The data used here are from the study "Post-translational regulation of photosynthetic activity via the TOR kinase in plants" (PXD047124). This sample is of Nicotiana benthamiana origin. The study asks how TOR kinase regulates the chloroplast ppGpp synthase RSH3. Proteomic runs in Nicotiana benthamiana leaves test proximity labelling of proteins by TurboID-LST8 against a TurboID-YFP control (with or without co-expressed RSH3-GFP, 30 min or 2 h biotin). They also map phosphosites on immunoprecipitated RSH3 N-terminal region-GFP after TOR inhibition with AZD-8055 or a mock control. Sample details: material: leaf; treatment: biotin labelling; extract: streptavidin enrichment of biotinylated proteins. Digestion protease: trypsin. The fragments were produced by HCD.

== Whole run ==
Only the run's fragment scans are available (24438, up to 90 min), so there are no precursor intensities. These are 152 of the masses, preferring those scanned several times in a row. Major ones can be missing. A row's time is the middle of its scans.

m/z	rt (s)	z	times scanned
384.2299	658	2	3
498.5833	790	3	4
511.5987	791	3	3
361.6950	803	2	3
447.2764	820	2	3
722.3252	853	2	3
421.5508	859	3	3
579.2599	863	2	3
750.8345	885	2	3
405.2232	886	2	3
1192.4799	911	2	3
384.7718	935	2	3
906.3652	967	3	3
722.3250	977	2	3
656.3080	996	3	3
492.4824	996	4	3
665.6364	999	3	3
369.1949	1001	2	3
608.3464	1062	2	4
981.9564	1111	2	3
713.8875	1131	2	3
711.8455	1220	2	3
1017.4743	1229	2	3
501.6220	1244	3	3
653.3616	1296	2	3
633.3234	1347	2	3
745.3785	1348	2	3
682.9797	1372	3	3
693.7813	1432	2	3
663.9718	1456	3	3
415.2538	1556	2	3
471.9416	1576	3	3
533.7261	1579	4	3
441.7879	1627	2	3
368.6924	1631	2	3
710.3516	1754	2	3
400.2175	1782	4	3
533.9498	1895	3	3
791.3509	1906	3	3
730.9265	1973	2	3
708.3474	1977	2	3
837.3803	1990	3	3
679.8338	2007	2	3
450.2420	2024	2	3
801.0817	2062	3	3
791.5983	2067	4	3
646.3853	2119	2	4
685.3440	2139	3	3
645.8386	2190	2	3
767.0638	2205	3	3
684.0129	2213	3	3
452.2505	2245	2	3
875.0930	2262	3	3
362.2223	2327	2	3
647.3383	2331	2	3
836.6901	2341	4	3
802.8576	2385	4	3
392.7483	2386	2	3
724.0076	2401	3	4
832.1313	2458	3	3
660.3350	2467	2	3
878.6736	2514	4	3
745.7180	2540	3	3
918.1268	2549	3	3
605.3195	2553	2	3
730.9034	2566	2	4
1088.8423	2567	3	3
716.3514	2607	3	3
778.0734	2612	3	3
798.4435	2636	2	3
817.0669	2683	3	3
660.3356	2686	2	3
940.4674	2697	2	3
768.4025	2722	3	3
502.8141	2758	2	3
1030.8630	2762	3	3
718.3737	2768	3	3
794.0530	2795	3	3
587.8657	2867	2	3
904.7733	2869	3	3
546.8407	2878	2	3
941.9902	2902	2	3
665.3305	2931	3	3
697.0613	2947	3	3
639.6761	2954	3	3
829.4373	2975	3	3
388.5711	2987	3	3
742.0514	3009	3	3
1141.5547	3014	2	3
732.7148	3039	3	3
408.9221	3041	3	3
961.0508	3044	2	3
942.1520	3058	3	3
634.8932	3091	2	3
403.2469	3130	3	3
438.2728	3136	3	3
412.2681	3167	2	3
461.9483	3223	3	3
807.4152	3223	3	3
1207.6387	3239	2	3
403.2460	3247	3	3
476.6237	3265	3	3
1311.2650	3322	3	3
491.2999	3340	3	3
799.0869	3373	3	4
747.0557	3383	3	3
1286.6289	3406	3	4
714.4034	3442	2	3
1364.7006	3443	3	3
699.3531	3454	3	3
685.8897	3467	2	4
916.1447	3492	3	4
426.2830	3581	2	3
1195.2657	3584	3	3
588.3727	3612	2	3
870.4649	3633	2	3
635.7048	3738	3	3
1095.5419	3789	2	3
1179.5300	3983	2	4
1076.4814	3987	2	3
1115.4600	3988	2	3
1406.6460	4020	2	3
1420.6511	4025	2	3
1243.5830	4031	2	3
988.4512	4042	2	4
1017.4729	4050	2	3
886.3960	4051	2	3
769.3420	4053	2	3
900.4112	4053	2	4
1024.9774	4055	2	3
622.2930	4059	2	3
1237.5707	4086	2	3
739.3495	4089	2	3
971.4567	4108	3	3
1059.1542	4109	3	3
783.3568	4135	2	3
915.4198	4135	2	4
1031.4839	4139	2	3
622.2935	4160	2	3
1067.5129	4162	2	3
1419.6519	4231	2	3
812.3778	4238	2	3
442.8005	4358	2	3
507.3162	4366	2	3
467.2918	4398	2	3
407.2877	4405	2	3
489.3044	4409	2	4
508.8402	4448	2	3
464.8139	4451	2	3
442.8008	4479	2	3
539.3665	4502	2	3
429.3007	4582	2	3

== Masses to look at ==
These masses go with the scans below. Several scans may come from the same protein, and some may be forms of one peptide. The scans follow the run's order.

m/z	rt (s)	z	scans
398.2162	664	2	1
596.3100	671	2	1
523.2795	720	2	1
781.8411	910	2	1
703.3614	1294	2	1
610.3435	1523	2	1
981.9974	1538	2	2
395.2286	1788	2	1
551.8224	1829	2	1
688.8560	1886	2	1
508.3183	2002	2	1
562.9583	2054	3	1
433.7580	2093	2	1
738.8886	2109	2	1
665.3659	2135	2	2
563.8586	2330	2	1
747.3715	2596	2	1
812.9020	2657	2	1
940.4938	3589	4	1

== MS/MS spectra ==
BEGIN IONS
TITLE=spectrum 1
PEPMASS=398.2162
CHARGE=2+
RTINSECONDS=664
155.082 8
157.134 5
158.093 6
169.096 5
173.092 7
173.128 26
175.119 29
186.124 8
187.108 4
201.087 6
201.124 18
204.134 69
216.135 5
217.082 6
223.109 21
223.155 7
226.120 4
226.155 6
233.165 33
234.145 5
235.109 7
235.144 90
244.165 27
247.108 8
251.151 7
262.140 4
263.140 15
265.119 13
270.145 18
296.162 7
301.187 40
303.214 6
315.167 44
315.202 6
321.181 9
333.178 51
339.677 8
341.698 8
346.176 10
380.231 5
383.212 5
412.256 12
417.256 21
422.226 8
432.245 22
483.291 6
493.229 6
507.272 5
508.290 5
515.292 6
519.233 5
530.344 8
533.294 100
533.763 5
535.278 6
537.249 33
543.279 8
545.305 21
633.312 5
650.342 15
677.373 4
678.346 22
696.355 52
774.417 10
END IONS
Possible sequences:
1. VYTVEGK (99%)
Protein: Uncharacterized protein LOC104209953 (LOC104209953, A0A1U7US37, Nicotiana sylvestris)
Fragment matches: 173.128: internal TV-CO; 186.124: y(2)-H2O; 187.108: y(2)-NH3; 201.124: internal TV; 204.134: y(2); 235.144: a(2); 247.108: internal YT-H2O; 263.140: b(2); 265.119: internal YT; 315.167: y(3)-H2O; 333.178: y(3); 339.677: y(6)-H2O++; 346.176: b(3)-H2O; 432.245: y(4); 493.229: internal YTVE; 533.294: y(5); 678.346: y(6)-H2O; 696.355: y(6)

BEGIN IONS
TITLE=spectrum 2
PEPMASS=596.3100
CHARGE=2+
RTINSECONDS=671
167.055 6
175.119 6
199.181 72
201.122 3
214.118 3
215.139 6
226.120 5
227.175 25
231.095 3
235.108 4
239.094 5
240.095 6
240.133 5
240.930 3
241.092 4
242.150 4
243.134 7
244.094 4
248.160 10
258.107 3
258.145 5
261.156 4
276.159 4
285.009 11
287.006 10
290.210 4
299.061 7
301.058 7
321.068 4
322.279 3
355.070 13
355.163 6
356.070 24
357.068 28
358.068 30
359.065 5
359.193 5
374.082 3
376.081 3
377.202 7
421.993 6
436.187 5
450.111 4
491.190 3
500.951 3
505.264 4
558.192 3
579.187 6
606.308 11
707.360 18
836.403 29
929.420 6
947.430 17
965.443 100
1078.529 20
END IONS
Possible sequences:
1. IIEETTQETK (99%)
Protein: SNW/SKI-interacting protein-like (LOC104225855, A0A1U7WN00, Nicotiana sylvestris)
Fragment matches: 199.181: a(2); 215.139: internal IE-CO; 227.175: b(2); 231.095: internal ET; 243.134: internal IE; 248.160: y(2); 258.107: internal QE; 359.193: y(3)-H2O; 377.202: y(3); 505.264: y(4); 606.308: y(5); 707.360: y(6); 836.403: y(7); 947.430: y(8)-H2O; 965.443: y(8); 1078.529: y(9)

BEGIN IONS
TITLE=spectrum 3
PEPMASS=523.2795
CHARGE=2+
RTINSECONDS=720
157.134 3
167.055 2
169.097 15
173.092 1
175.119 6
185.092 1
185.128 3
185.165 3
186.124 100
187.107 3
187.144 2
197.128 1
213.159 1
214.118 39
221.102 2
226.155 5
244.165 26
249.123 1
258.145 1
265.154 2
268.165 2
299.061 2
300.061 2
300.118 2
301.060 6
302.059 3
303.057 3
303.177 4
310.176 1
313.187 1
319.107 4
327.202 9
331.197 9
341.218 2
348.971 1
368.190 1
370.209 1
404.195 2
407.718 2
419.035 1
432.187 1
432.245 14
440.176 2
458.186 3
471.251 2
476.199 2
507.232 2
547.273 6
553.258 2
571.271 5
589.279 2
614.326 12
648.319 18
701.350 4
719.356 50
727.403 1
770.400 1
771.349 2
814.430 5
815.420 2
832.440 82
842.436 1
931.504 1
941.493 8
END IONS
Possible sequences:
1. NVIATDTSPK (99%)
Protein: Uncharacterized protein LOC107810220 (LOC107810220, A0AC58SX26, Nicotiana tabacum)
Fragment matches: 157.134: internal IA-CO; 173.092: internal AT; 185.092: internal SP; 185.128: internal IA; 185.165: internal VI-CO; 186.124: a(2); 213.159: internal VI; 214.118: b(2); 226.155: y(2)-H2O; 244.165: y(2); 310.176: b(3)-NH3; 313.187: y(3)-H2O; 327.202: b(3); 331.197: y(3); 407.718: y(8)-H2O++; 432.245: y(4); 547.273: y(5); 648.319: y(6); 701.350: y(7)-H2O; 719.356: y(7); 814.430: y(8)-H2O; 815.420: y(8)-NH3; 832.440: y(8); 931.504: y(9)

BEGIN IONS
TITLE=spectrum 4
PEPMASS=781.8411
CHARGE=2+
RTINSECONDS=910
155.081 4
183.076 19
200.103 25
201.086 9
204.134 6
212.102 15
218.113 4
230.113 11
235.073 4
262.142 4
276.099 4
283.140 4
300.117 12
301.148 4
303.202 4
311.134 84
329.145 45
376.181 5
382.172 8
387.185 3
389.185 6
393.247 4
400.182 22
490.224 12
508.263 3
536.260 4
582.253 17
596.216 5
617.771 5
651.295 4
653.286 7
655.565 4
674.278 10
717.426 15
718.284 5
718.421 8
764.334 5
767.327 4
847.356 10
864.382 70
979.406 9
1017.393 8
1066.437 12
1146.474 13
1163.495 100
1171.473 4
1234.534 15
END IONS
Possible sequences:
1. (+42.01)-GTQAPSDPNYNNDK (99%)
Protein: Lysine histidine transporter 1-like (LOC104248395, A0A1U7YW21, Nicotiana sylvestris)
Fragment matches: 183.076: b(2)-H2O; 200.103: internal QA; 201.086: b(2); 212.102: internal PN; 230.113: internal TQ; 262.142: y(2); 300.117: internal PSD; 301.148: a(3); 311.134: b(3)-H2O; 329.145: b(3); 376.181: y(3); 382.172: b(4)-H2O; 400.182: b(4); 490.224: y(4); 582.253: y(10)++; 617.771: y(11)++; 653.286: y(5); 674.278: internal PSDPNY; 767.327: y(6); 847.356: y(7)-NH3; 864.382: y(7); 979.406: y(8); 1066.437: y(9); 1146.474: y(10)-NH3; 1163.495: y(10); 1234.534: y(11)

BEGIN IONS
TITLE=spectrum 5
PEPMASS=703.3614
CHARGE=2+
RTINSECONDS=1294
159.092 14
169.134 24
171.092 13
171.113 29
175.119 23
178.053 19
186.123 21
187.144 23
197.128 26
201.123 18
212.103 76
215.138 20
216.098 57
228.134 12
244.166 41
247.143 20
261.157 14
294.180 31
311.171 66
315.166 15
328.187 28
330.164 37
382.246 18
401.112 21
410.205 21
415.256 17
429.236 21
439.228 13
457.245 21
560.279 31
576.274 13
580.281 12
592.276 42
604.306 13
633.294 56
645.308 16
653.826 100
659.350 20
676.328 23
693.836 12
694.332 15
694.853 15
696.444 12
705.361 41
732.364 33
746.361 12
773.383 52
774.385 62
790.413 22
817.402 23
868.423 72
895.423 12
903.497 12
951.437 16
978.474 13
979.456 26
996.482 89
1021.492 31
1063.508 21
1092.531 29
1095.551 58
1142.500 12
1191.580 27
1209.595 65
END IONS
Possible sequences:
1. VPNVQYIC(+57.02)TSPK (99%)
Protein: Uncharacterized protein LOC107810220 (LOC107810220, A0AC58SX26, Nicotiana tabacum)
Fragment matches: 169.134: a(2); 197.128: b(2); 244.166: y(2); 311.171: b(3); 439.228: internal PNVQ; 592.276: y(5); 645.308: y(11)-NH3++; 653.826: y(11)++; 694.853: prec-NH3++; 705.361: y(6); 868.423: y(7); 978.474: y(8)-H2O; 979.456: y(8)-NH3; 996.482: y(8); 1095.551: y(9); 1191.580: y(10)-H2O; 1209.595: y(10)

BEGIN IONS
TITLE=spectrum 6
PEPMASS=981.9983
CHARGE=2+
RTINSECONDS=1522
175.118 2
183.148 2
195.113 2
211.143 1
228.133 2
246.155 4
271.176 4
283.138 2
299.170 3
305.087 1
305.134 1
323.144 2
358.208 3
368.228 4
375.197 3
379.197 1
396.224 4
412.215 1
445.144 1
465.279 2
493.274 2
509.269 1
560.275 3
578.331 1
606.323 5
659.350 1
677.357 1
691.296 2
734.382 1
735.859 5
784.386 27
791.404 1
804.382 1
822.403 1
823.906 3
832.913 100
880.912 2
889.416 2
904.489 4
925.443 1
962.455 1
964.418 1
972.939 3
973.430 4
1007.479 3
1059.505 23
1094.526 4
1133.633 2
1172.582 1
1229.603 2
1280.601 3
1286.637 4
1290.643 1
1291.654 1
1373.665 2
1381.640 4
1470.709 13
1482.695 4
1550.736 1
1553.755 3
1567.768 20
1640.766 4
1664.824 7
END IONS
Possible sequences:
1. IGGAPPPSGGLPGTLNSDEAR (99%)
Protein: 16 kDa subunit of oxygen evolving system of photosystem II (LOC104238927, A0A1U7XQ53, Nicotiana sylvestris)
Fragment matches: 175.118: y(1); 183.148: internal LP-CO; 195.113: internal PP; 211.143: internal LP; 228.133: b(3); 246.155: y(2); 271.176: a(4); 283.138: internal GGAP; 299.170: b(4); 368.228: a(5); 375.197: y(3); 379.197: internal PPPS; 396.224: b(5); 412.215: internal PSGGL; 465.279: a(6); 493.274: b(6); 509.269: internal PPSGGL; 659.350: b(8)-H2O; 677.357: b(8); 691.296: y(6); 734.382: b(9); 735.859: y(15)++; 784.386: y(16)++; 791.404: b(10); 804.382: y(7); 823.906: y(17)-H2O++; 832.913: y(17)++; 904.489: b(11); 925.443: y(20)++; 962.455: y(9); 1059.505: y(10); 1172.582: y(11); 1229.603: y(12); 1286.637: y(13); 1373.665: y(14); 1470.709: y(15); 1550.736: y(16)-NH3; 1567.768: y(16); 1664.824: y(17)

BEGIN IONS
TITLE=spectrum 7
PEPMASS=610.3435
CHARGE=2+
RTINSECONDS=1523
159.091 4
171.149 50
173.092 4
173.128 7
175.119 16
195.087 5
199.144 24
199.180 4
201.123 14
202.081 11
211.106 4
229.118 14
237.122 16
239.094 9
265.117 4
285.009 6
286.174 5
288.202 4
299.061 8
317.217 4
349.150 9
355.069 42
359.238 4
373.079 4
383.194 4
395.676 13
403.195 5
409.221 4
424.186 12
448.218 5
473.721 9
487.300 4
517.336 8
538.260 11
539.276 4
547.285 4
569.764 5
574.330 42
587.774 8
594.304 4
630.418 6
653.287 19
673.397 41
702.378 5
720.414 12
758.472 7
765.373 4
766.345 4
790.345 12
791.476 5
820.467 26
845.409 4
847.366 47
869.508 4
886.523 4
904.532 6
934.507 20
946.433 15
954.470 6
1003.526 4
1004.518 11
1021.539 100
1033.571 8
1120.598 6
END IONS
Possible sequences:
1. VVSNFVSQAIR (99%)
Protein: UDP-glucuronate decarboxylase (LOC104246276, A0A1U7YB65, Nicotiana sylvestris)
Fragment matches: 171.149: a(2); 175.119: y(1); 199.144: b(2); 202.081: internal SN; 286.174: b(3); 288.202: y(2); 349.150: internal SNF; 359.238: y(3); 383.194: b(4)-NH3; 448.218: internal VSNF; 487.300: y(4); 547.285: b(5); 574.330: y(5); 673.397: y(6); 820.467: y(7); 934.507: y(8); 1003.526: y(9)-H2O; 1004.518: y(9)-NH3; 1021.539: y(9); 1120.598: y(10)

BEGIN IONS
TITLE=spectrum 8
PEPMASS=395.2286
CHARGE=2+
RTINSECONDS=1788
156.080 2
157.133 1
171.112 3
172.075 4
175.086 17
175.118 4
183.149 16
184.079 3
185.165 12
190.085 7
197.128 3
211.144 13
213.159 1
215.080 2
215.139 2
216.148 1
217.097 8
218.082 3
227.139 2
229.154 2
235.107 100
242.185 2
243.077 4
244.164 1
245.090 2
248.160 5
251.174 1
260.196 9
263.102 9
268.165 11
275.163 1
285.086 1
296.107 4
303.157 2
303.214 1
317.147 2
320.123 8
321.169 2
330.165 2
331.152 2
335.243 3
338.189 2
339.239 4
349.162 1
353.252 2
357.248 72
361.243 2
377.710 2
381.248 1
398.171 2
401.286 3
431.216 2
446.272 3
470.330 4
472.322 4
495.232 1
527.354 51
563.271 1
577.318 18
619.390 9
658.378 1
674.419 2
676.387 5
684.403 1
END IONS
Possible sequences:
1. DFGLPLK (99%)
Protein: 16 kDa subunit of oxygen evolving system of photosystem II (LOC104238927, A0A1U7XQ53, Nicotiana sylvestris)
Fragment matches: 171.112: internal GL; 183.149: internal LP-CO; 211.144: internal LP; 235.107: a(2); 242.185: y(2)-H2O; 245.090: b(2)-H2O; 260.196: y(2); 263.102: b(2); 268.165: internal GLP; 320.123: b(3); 339.239: y(3)-H2O; 357.248: y(3); 381.248: internal GLPL; 470.330: y(4); 527.354: y(5); 674.419: y(6)

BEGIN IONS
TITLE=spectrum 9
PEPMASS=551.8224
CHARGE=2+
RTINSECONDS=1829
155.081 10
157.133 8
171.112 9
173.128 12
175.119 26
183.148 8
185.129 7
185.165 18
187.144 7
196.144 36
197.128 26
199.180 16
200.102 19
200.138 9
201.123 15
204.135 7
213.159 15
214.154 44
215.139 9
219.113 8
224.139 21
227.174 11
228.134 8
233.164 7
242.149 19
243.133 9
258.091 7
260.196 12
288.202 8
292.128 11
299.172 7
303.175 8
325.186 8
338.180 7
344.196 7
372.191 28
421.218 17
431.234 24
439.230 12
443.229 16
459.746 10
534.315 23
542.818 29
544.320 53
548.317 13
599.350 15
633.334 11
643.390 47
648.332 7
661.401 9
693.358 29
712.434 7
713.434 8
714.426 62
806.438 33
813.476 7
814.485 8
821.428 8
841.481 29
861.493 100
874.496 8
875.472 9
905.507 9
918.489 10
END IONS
Possible sequences:
1. QLFAVLQGAR (99%)
Protein: Uncharacterized protein LOC104219443 (LOC104219443, A0A1U7VU12, Nicotiana sylvestris)
Fragment matches: 171.112: internal AV; 175.119: y(1); 185.165: internal VL-CO; 213.159: internal VL; 214.154: a(2); 219.113: internal FA; 224.139: b(2)-H2O; 242.149: b(2); 299.172: internal LQG; 303.175: y(3); 372.191: b(3)-NH3; 431.234: y(4); 443.229: b(4)-NH3; 542.818: prec-H2O++; 544.320: y(5); 643.390: y(6); 714.426: y(7); 861.493: y(8)

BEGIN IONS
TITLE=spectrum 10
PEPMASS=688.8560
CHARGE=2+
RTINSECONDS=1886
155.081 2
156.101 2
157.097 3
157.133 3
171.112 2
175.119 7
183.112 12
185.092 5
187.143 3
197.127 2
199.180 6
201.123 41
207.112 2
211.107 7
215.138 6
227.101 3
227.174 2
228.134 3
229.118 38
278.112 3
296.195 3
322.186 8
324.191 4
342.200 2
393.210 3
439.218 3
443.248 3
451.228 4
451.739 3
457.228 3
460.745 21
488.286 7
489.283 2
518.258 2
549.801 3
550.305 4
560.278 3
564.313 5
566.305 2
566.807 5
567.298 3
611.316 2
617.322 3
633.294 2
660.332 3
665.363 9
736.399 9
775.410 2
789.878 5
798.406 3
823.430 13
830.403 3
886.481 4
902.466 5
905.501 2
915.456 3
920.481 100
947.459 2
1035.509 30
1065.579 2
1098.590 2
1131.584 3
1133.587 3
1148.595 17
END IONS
Possible sequences:
1. EVIDPSATIEFR (99%)
Protein: UDP-glucuronate decarboxylase (LOC104246276, A0A1U7YB65, Nicotiana sylvestris)
Fragment matches: 157.097: internal PS-CO; 175.119: y(1); 185.092: internal PS; 187.143: internal TI-CO; 197.127: internal TI-H2O; 201.123: a(2); 211.107: b(2)-H2O; 215.138: internal TI; 229.118: b(2); 322.186: y(2); 324.191: b(3)-H2O; 342.200: b(3); 439.218: b(4)-H2O; 451.228: y(3); 451.739: y(8)-H2O++; 457.228: b(4); 460.745: y(8)++; 518.258: y(9)++; 564.313: y(4); 665.363: y(5); 736.399: y(6); 823.430: y(7); 902.466: y(8)-H2O; 920.481: y(8); 1035.509: y(9); 1148.595: y(10)

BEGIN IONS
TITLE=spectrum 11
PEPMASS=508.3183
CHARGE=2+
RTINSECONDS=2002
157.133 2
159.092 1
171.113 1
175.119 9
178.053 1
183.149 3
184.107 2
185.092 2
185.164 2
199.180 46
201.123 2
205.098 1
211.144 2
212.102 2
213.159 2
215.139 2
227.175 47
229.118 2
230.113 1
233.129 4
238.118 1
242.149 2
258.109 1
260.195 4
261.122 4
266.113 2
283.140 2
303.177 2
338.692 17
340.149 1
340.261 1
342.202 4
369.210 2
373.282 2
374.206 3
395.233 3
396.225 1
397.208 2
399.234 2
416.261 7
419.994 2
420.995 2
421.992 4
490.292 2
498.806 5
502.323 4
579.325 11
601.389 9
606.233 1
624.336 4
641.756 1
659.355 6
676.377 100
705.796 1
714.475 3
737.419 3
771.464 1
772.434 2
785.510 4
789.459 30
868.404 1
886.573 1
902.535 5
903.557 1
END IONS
Possible sequences:
1. LLLPYLQR (99%)
Protein: Vacuolar protein sorting-associated protein VTA1 homolog (LOC104213076, A0A1U7UXM7, Nicotiana sylvestris)
Fragment matches: 175.119: y(1); 183.149: internal LP-CO; 199.180: a(2); 211.144: internal LP; 227.175: b(2); 233.129: internal PY-CO; 242.149: internal LQ; 261.122: internal PY; 303.177: y(2); 338.692: y(5)++; 340.261: b(3); 374.206: internal LPY; 395.233: y(6)++; 399.234: y(3)-NH3; 416.261: y(3); 579.325: y(4); 659.355: y(5)-NH3; 676.377: y(5); 772.434: y(6)-NH3; 789.459: y(6)

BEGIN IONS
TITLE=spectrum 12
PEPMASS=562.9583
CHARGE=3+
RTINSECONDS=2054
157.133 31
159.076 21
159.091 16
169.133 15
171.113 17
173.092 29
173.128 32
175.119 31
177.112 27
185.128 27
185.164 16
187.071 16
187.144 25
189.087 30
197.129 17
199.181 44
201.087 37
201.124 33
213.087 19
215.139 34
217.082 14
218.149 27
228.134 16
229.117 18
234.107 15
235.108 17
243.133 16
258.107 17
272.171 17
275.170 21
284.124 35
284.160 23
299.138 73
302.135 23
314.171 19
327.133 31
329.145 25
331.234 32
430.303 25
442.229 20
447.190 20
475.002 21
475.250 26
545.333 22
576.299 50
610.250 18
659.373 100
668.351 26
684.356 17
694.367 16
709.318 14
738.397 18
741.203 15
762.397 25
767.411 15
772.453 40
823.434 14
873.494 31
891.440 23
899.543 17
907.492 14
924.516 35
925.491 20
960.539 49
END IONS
Possible sequences:
1. YYAETVSTLNDVLAK (99%)
Protein: 16 kDa subunit of oxygen evolving system of photosystem II (LOC104238927, A0A1U7XQ53, Nicotiana sylvestris)
Fragment matches: 201.124: y(2)-NH3; 218.149: y(2); 284.124: internal AET-H2O; 299.138: a(2); 302.135: internal AET; 327.133: b(2); 329.145: internal NDV; 331.234: y(3); 430.303: y(4); 442.229: internal LNDV; 545.333: y(5); 610.250: b(5)-H2O; 659.373: y(6); 709.318: b(6)-H2O; 762.397: y(14)++; 772.453: y(7); 873.494: y(8); 960.539: y(9)

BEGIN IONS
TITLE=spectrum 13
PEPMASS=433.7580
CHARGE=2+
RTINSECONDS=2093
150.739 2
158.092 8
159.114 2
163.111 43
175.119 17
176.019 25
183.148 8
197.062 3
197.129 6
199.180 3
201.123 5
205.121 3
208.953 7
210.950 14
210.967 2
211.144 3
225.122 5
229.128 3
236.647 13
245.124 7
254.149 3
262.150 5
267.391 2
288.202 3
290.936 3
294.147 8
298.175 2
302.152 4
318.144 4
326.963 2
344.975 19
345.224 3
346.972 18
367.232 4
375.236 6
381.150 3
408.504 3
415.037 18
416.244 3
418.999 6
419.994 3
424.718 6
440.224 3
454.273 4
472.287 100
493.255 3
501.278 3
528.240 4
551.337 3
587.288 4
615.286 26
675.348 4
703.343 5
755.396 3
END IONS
Possible sequences:
1. (-17.03)-QLGLPISR (98%)
Protein: Uncharacterized protein LOC104219443 (LOC104219443, A0A1U7VU12, Nicotiana sylvestris)
Fragment matches: 158.092: y(1)-NH3; 175.119: y(1); 197.129: a(2); 225.122: b(2); 236.647: y(4)++; 245.124: y(2)-NH3; 254.149: a(3); 262.150: y(2); 298.175: internal PIS; 375.236: y(3); 454.273: y(4)-H2O; 472.287: y(4)

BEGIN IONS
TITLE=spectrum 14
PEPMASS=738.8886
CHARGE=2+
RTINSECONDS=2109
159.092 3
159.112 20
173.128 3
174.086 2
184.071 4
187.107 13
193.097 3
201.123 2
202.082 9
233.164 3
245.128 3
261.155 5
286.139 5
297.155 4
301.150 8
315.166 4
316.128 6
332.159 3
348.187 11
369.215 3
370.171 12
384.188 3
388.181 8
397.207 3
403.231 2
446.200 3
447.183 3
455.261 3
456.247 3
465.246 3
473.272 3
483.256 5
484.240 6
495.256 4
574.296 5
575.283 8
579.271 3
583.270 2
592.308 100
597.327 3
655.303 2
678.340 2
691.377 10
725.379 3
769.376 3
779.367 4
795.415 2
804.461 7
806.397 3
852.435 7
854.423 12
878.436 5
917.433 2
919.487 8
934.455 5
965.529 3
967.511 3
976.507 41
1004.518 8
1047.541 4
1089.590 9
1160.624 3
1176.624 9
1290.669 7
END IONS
Possible sequences:
1. SVNSLGDLVPFSNK (99%)
Protein: allene-oxide cyclase (LOC104238154, A0A1U7XW69, Nicotiana sylvestris)
Fragment matches: 159.112: a(2); 173.128: internal SL-CO; 174.086: internal NS-CO; 184.071: internal NS-H2O; 187.107: b(2); 201.123: internal SL; 202.082: internal NS; 245.128: internal PF; 261.155: y(2); 286.139: internal LGD; 297.155: internal NSL-H2O; 301.150: b(3); 315.166: internal NSL; 332.159: internal PFS; 348.187: y(3); 370.171: b(4)-H2O; 388.181: b(4); 446.200: internal PFSN; 483.256: b(5)-H2O; 484.240: b(5)-NH3; 495.256: y(4); 574.296: y(5)-H2O; 575.283: y(5)-NH3; 592.308: y(5); 655.303: b(7)-H2O; 691.377: y(6); 769.376: b(8)-NH3; 804.461: y(7); 919.487: y(8); 976.507: y(9); 1089.590: y(10); 1176.624: y(11); 1290.669: y(12)
Likely interfering peptide: SKELTTEIDNNIEQISSYK [z=3] - 397.207: y(3); 597.327: y(5); 725.379: y(6); 854.423: y(7); 967.511: y(8)

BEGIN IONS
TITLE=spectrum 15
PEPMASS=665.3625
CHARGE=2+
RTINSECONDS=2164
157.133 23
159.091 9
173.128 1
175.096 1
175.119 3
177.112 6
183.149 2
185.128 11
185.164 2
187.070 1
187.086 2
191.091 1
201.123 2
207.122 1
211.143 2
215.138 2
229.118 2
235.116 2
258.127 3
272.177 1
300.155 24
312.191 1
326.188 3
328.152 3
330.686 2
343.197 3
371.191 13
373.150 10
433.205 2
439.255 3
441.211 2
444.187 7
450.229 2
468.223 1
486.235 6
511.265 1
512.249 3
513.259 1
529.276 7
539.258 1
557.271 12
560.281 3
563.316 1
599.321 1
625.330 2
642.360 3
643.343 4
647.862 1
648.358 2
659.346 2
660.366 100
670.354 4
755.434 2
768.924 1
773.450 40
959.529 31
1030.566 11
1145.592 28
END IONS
Possible sequences:
1. AIDAWLPITSSR (99%)
Protein: Lysine histidine transporter 1-like (LOC104248395, A0A1U7YW21, Nicotiana sylvestris)
Fragment matches: 157.133: a(2); 159.091: imm W; 175.119: y(1); 183.149: internal LP-CO; 185.128: b(2); 187.070: internal DA; 201.123: internal ID-CO; 211.143: internal LP; 215.138: internal IT; 229.118: internal ID; 300.155: b(3); 312.191: internal PIT; 330.686: y(6)++; 343.197: a(4); 371.191: b(4); 373.150: internal DAW; 433.205: y(4)-NH3; 450.229: y(4); 486.235: internal IDAW; 529.276: a(5); 539.258: b(5)-H2O; 557.271: b(5); 563.316: y(5); 642.360: y(6)-H2O; 643.343: y(6)-NH3; 660.366: y(6); 670.354: b(6); 755.434: y(7)-H2O; 773.450: y(7); 959.529: y(8); 1030.566: y(9); 1145.592: y(10)

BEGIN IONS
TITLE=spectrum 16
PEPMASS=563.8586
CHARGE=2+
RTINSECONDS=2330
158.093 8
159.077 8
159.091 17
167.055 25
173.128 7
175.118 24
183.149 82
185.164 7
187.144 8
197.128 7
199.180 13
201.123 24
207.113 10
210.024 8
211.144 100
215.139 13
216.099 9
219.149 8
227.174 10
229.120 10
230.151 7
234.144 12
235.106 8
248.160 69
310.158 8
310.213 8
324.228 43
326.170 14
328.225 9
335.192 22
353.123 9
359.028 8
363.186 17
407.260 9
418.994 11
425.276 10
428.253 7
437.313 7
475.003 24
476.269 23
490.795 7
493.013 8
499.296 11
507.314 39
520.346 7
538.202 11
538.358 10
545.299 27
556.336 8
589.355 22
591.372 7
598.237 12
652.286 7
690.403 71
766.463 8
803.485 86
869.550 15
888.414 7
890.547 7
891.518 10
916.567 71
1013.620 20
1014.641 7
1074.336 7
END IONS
Possible sequences:
1. LPLITILDTK (99%)
Protein: Uncharacterized protein LOC104219443 (LOC104219443, A0A1U7VU12, Nicotiana sylvestris)
Fragment matches: 183.149: a(2); 187.144: internal IT-CO; 197.128: internal IT-H2O; 199.180: internal LI-CO; 201.123: internal LD-CO; 211.144: b(2); 215.139: internal IT; 227.174: internal LI; 229.120: internal LD; 230.151: y(2)-H2O; 248.160: y(2); 310.213: internal LIT-H2O; 324.228: b(3); 328.225: internal LIT; 363.186: y(3); 425.276: internal PLIT; 437.313: b(4); 476.269: y(4); 507.314: y(9)++; 520.346: b(5)-H2O; 538.358: b(5); 589.355: y(5); 690.403: y(6); 803.485: y(7); 916.567: y(8); 1013.620: y(9)

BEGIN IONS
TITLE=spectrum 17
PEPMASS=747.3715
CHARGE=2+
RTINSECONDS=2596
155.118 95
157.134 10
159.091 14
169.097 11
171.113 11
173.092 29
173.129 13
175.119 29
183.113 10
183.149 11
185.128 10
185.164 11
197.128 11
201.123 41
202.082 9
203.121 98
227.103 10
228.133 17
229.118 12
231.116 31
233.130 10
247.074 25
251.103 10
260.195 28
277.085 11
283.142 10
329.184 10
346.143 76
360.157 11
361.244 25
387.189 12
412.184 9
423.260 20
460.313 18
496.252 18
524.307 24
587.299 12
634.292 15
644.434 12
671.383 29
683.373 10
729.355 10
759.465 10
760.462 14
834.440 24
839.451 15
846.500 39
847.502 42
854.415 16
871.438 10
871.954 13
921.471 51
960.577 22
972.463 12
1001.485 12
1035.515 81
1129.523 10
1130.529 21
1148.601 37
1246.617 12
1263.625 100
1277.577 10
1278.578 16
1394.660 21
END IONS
Possible sequences:
1. VMDLNSYFTYLK (99%)
Protein: Uncharacterized protein LOC107810220 (LOC107810220, A0AC58SX26, Nicotiana tabacum)
Fragment matches: 201.123: internal DL-CO; 202.082: internal NS; 203.121: a(2); 228.133: internal LN; 229.118: internal DL; 231.116: b(2); 247.074: internal MD; 251.103: internal SY; 260.195: y(2); 346.143: b(3); 360.157: internal MDL; 412.184: internal YFT; 423.260: y(3); 524.307: y(4); 834.440: y(6); 921.471: y(7); 1035.515: y(8); 1148.601: y(9); 1263.625: y(10); 1394.660: y(11)

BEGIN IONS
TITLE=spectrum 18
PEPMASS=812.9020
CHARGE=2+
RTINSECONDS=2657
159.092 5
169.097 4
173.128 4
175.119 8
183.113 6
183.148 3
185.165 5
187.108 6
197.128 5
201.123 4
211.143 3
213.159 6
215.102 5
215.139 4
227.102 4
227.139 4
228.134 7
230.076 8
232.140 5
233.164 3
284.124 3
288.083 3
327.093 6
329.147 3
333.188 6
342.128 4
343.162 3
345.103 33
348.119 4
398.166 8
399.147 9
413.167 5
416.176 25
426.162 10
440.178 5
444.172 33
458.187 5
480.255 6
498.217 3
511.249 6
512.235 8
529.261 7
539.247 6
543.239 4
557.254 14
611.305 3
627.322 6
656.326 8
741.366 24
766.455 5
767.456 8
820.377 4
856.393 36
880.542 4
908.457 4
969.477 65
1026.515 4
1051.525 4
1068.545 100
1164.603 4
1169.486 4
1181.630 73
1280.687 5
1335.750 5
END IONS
Possible sequences:
1. (+57.02)-GDDVIVIDNFFTGR (40%)
2. GD(+57.02)DVIVIDNFFTGR (25%)
The site of the modification is ambiguous.
Protein: UDP-glucuronate decarboxylase (LOC104246276, A0A1U7YB65, Nicotiana sylvestris), if the peptide is right
Fragment matches (best match): 175.119: y(1); 185.165: internal VI-CO; 187.108: internal DV-CO; 213.159: internal VI; 215.102: internal DV; 230.076: b(2); 232.140: y(2); 327.093: b(3)-H2O; 333.188: y(3); 343.162: internal IDN; 345.103: b(3); 416.176: a(4); 426.162: b(4)-H2O; 444.172: b(4); 480.255: y(4); 529.261: a(5); 539.247: b(5)-H2O; 557.254: b(5); 627.322: y(5); 656.326: b(6); 741.366: y(6); 856.393: y(7); 969.477: y(8); 1051.525: y(9)-NH3; 1068.545: y(9); 1164.603: y(10)-NH3; 1181.630: y(10); 1280.687: y(11)

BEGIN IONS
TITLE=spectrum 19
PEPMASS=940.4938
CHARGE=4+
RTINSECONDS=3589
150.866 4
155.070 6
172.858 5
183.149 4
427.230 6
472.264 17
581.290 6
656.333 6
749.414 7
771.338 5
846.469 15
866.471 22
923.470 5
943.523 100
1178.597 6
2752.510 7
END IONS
Possible sequences:
1. AAGAGVTAGPIPEDFFQNTISSLQVAASLPPPGTFLSK via the M+2 peak (55%)
Protein: Uncharacterized protein LOC104219443 (LOC104219443, A0A1U7VU12, Nicotiana sylvestris), if the peptide is right
Fragment matches: 427.230: b(6); 472.264: y(9)++; 656.333: b(9); 749.414: y(7); 846.469: y(8); 866.471: b(11); 943.523: y(9)

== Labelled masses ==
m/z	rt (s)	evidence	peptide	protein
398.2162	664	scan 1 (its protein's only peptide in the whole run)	VYTVEGK	Uncharacterized protein LOC104209953 (A0A1U7US37) (rests on one peptide)
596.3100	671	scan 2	IIEETTQETK	SNW/SKI-interacting protein-like (A0A1U7WN00)
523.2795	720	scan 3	NVIATDTSPK	Uncharacterized protein LOC107810220 (A0AC58SX26)
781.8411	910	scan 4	(+42.01)-GTQAPSDPNYNNDK	Lysine histidine transporter 1-like (A0A1U7YW21)
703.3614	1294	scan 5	VPNVQYIC(+57.02)TSPK	Uncharacterized protein LOC107810220 (A0AC58SX26)
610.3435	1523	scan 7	VVSNFVSQAIR	UDP-glucuronate decarboxylase (A0A1U7YB65)
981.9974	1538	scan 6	IGGAPPPSGGLPGTLNSDEAR	16 kDa subunit of oxygen evolving system of photosystem II (A0A1U7XQ53)
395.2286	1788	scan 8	DFGLPLK	16 kDa subunit of oxygen evolving system of photosystem II (A0A1U7XQ53)
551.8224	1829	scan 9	QLFAVLQGAR	Uncharacterized protein LOC104219443 (A0A1U7VU12)
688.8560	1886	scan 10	EVIDPSATIEFR	UDP-glucuronate decarboxylase (A0A1U7YB65)
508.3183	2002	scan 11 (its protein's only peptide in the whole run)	LLLPYLQR	Vacuolar protein sorting-associated protein VTA1 homolog (A0A1U7UXM7) (rests on one peptide)
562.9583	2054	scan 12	YYAETVSTLNDVLAK	16 kDa subunit of oxygen evolving system of photosystem II (A0A1U7XQ53)
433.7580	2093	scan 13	(-17.03)-QLGLPISR	Uncharacterized protein LOC104219443 (A0A1U7VU12)
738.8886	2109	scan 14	SVNSLGDLVPFSNK	allene-oxide cyclase (A0A1U7XW69)
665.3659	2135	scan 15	AIDAWLPITSSR	Lysine histidine transporter 1-like (A0A1U7YW21)
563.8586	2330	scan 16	LPLITILDTK	Uncharacterized protein LOC104219443 (A0A1U7VU12)
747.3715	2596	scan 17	VMDLNSYFTYLK	Uncharacterized protein LOC107810220 (A0AC58SX26)
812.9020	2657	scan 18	(+57.02)-GDDVIVIDNFFTGR (only a guess)	UDP-glucuronate decarboxylase (A0A1U7YB65), if the peptide is right
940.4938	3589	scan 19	AAGAGVTAGPIPEDFFQNTISSLQVAASLPPPGTFLSK via the M+2 peak (uncertain)	Uncharacterized protein LOC104219443 (A0A1U7VU12), if the peptide is right

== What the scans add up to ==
- Scans 3, 5 and 17: 3 peptides of Uncharacterized protein LOC107810220 (LOC107810220, A0AC58SX26, Nicotiana tabacum). These scans cover residues 57-66, 74-85 and 200-211 of its 263 residues.
- Scans 4 and 15: 2 peptides of Lysine histidine transporter 1-like (LOC104248395, A0A1U7YW21, Nicotiana sylvestris). These scans cover residues 2-15 and 25-36 of its 455 residues.
- Scans 6, 8 and 12: 3 peptides of 16 kDa subunit of oxygen evolving system of photosystem II (LOC104238927, A0A1U7XQ53, Nicotiana sylvestris). These scans cover residues 87-114 and 212-226 of its 228 residues.
- Scans 7 and 10: 2 peptides of UDP-glucuronate decarboxylase (LOC104246276, A0A1U7YB65, Nicotiana sylvestris). These scans cover residues 300-310 and 367-378 of its 431 residues. Scan 18 may belong here too.
- Scans 9, 13 and 16: 3 peptides of Uncharacterized protein LOC104219443 (LOC104219443, A0A1U7VU12, Nicotiana sylvestris). These scans cover residues 356-365, 433-442 and 1187-1194 of its 1616 residues. Scan 19 may belong here too.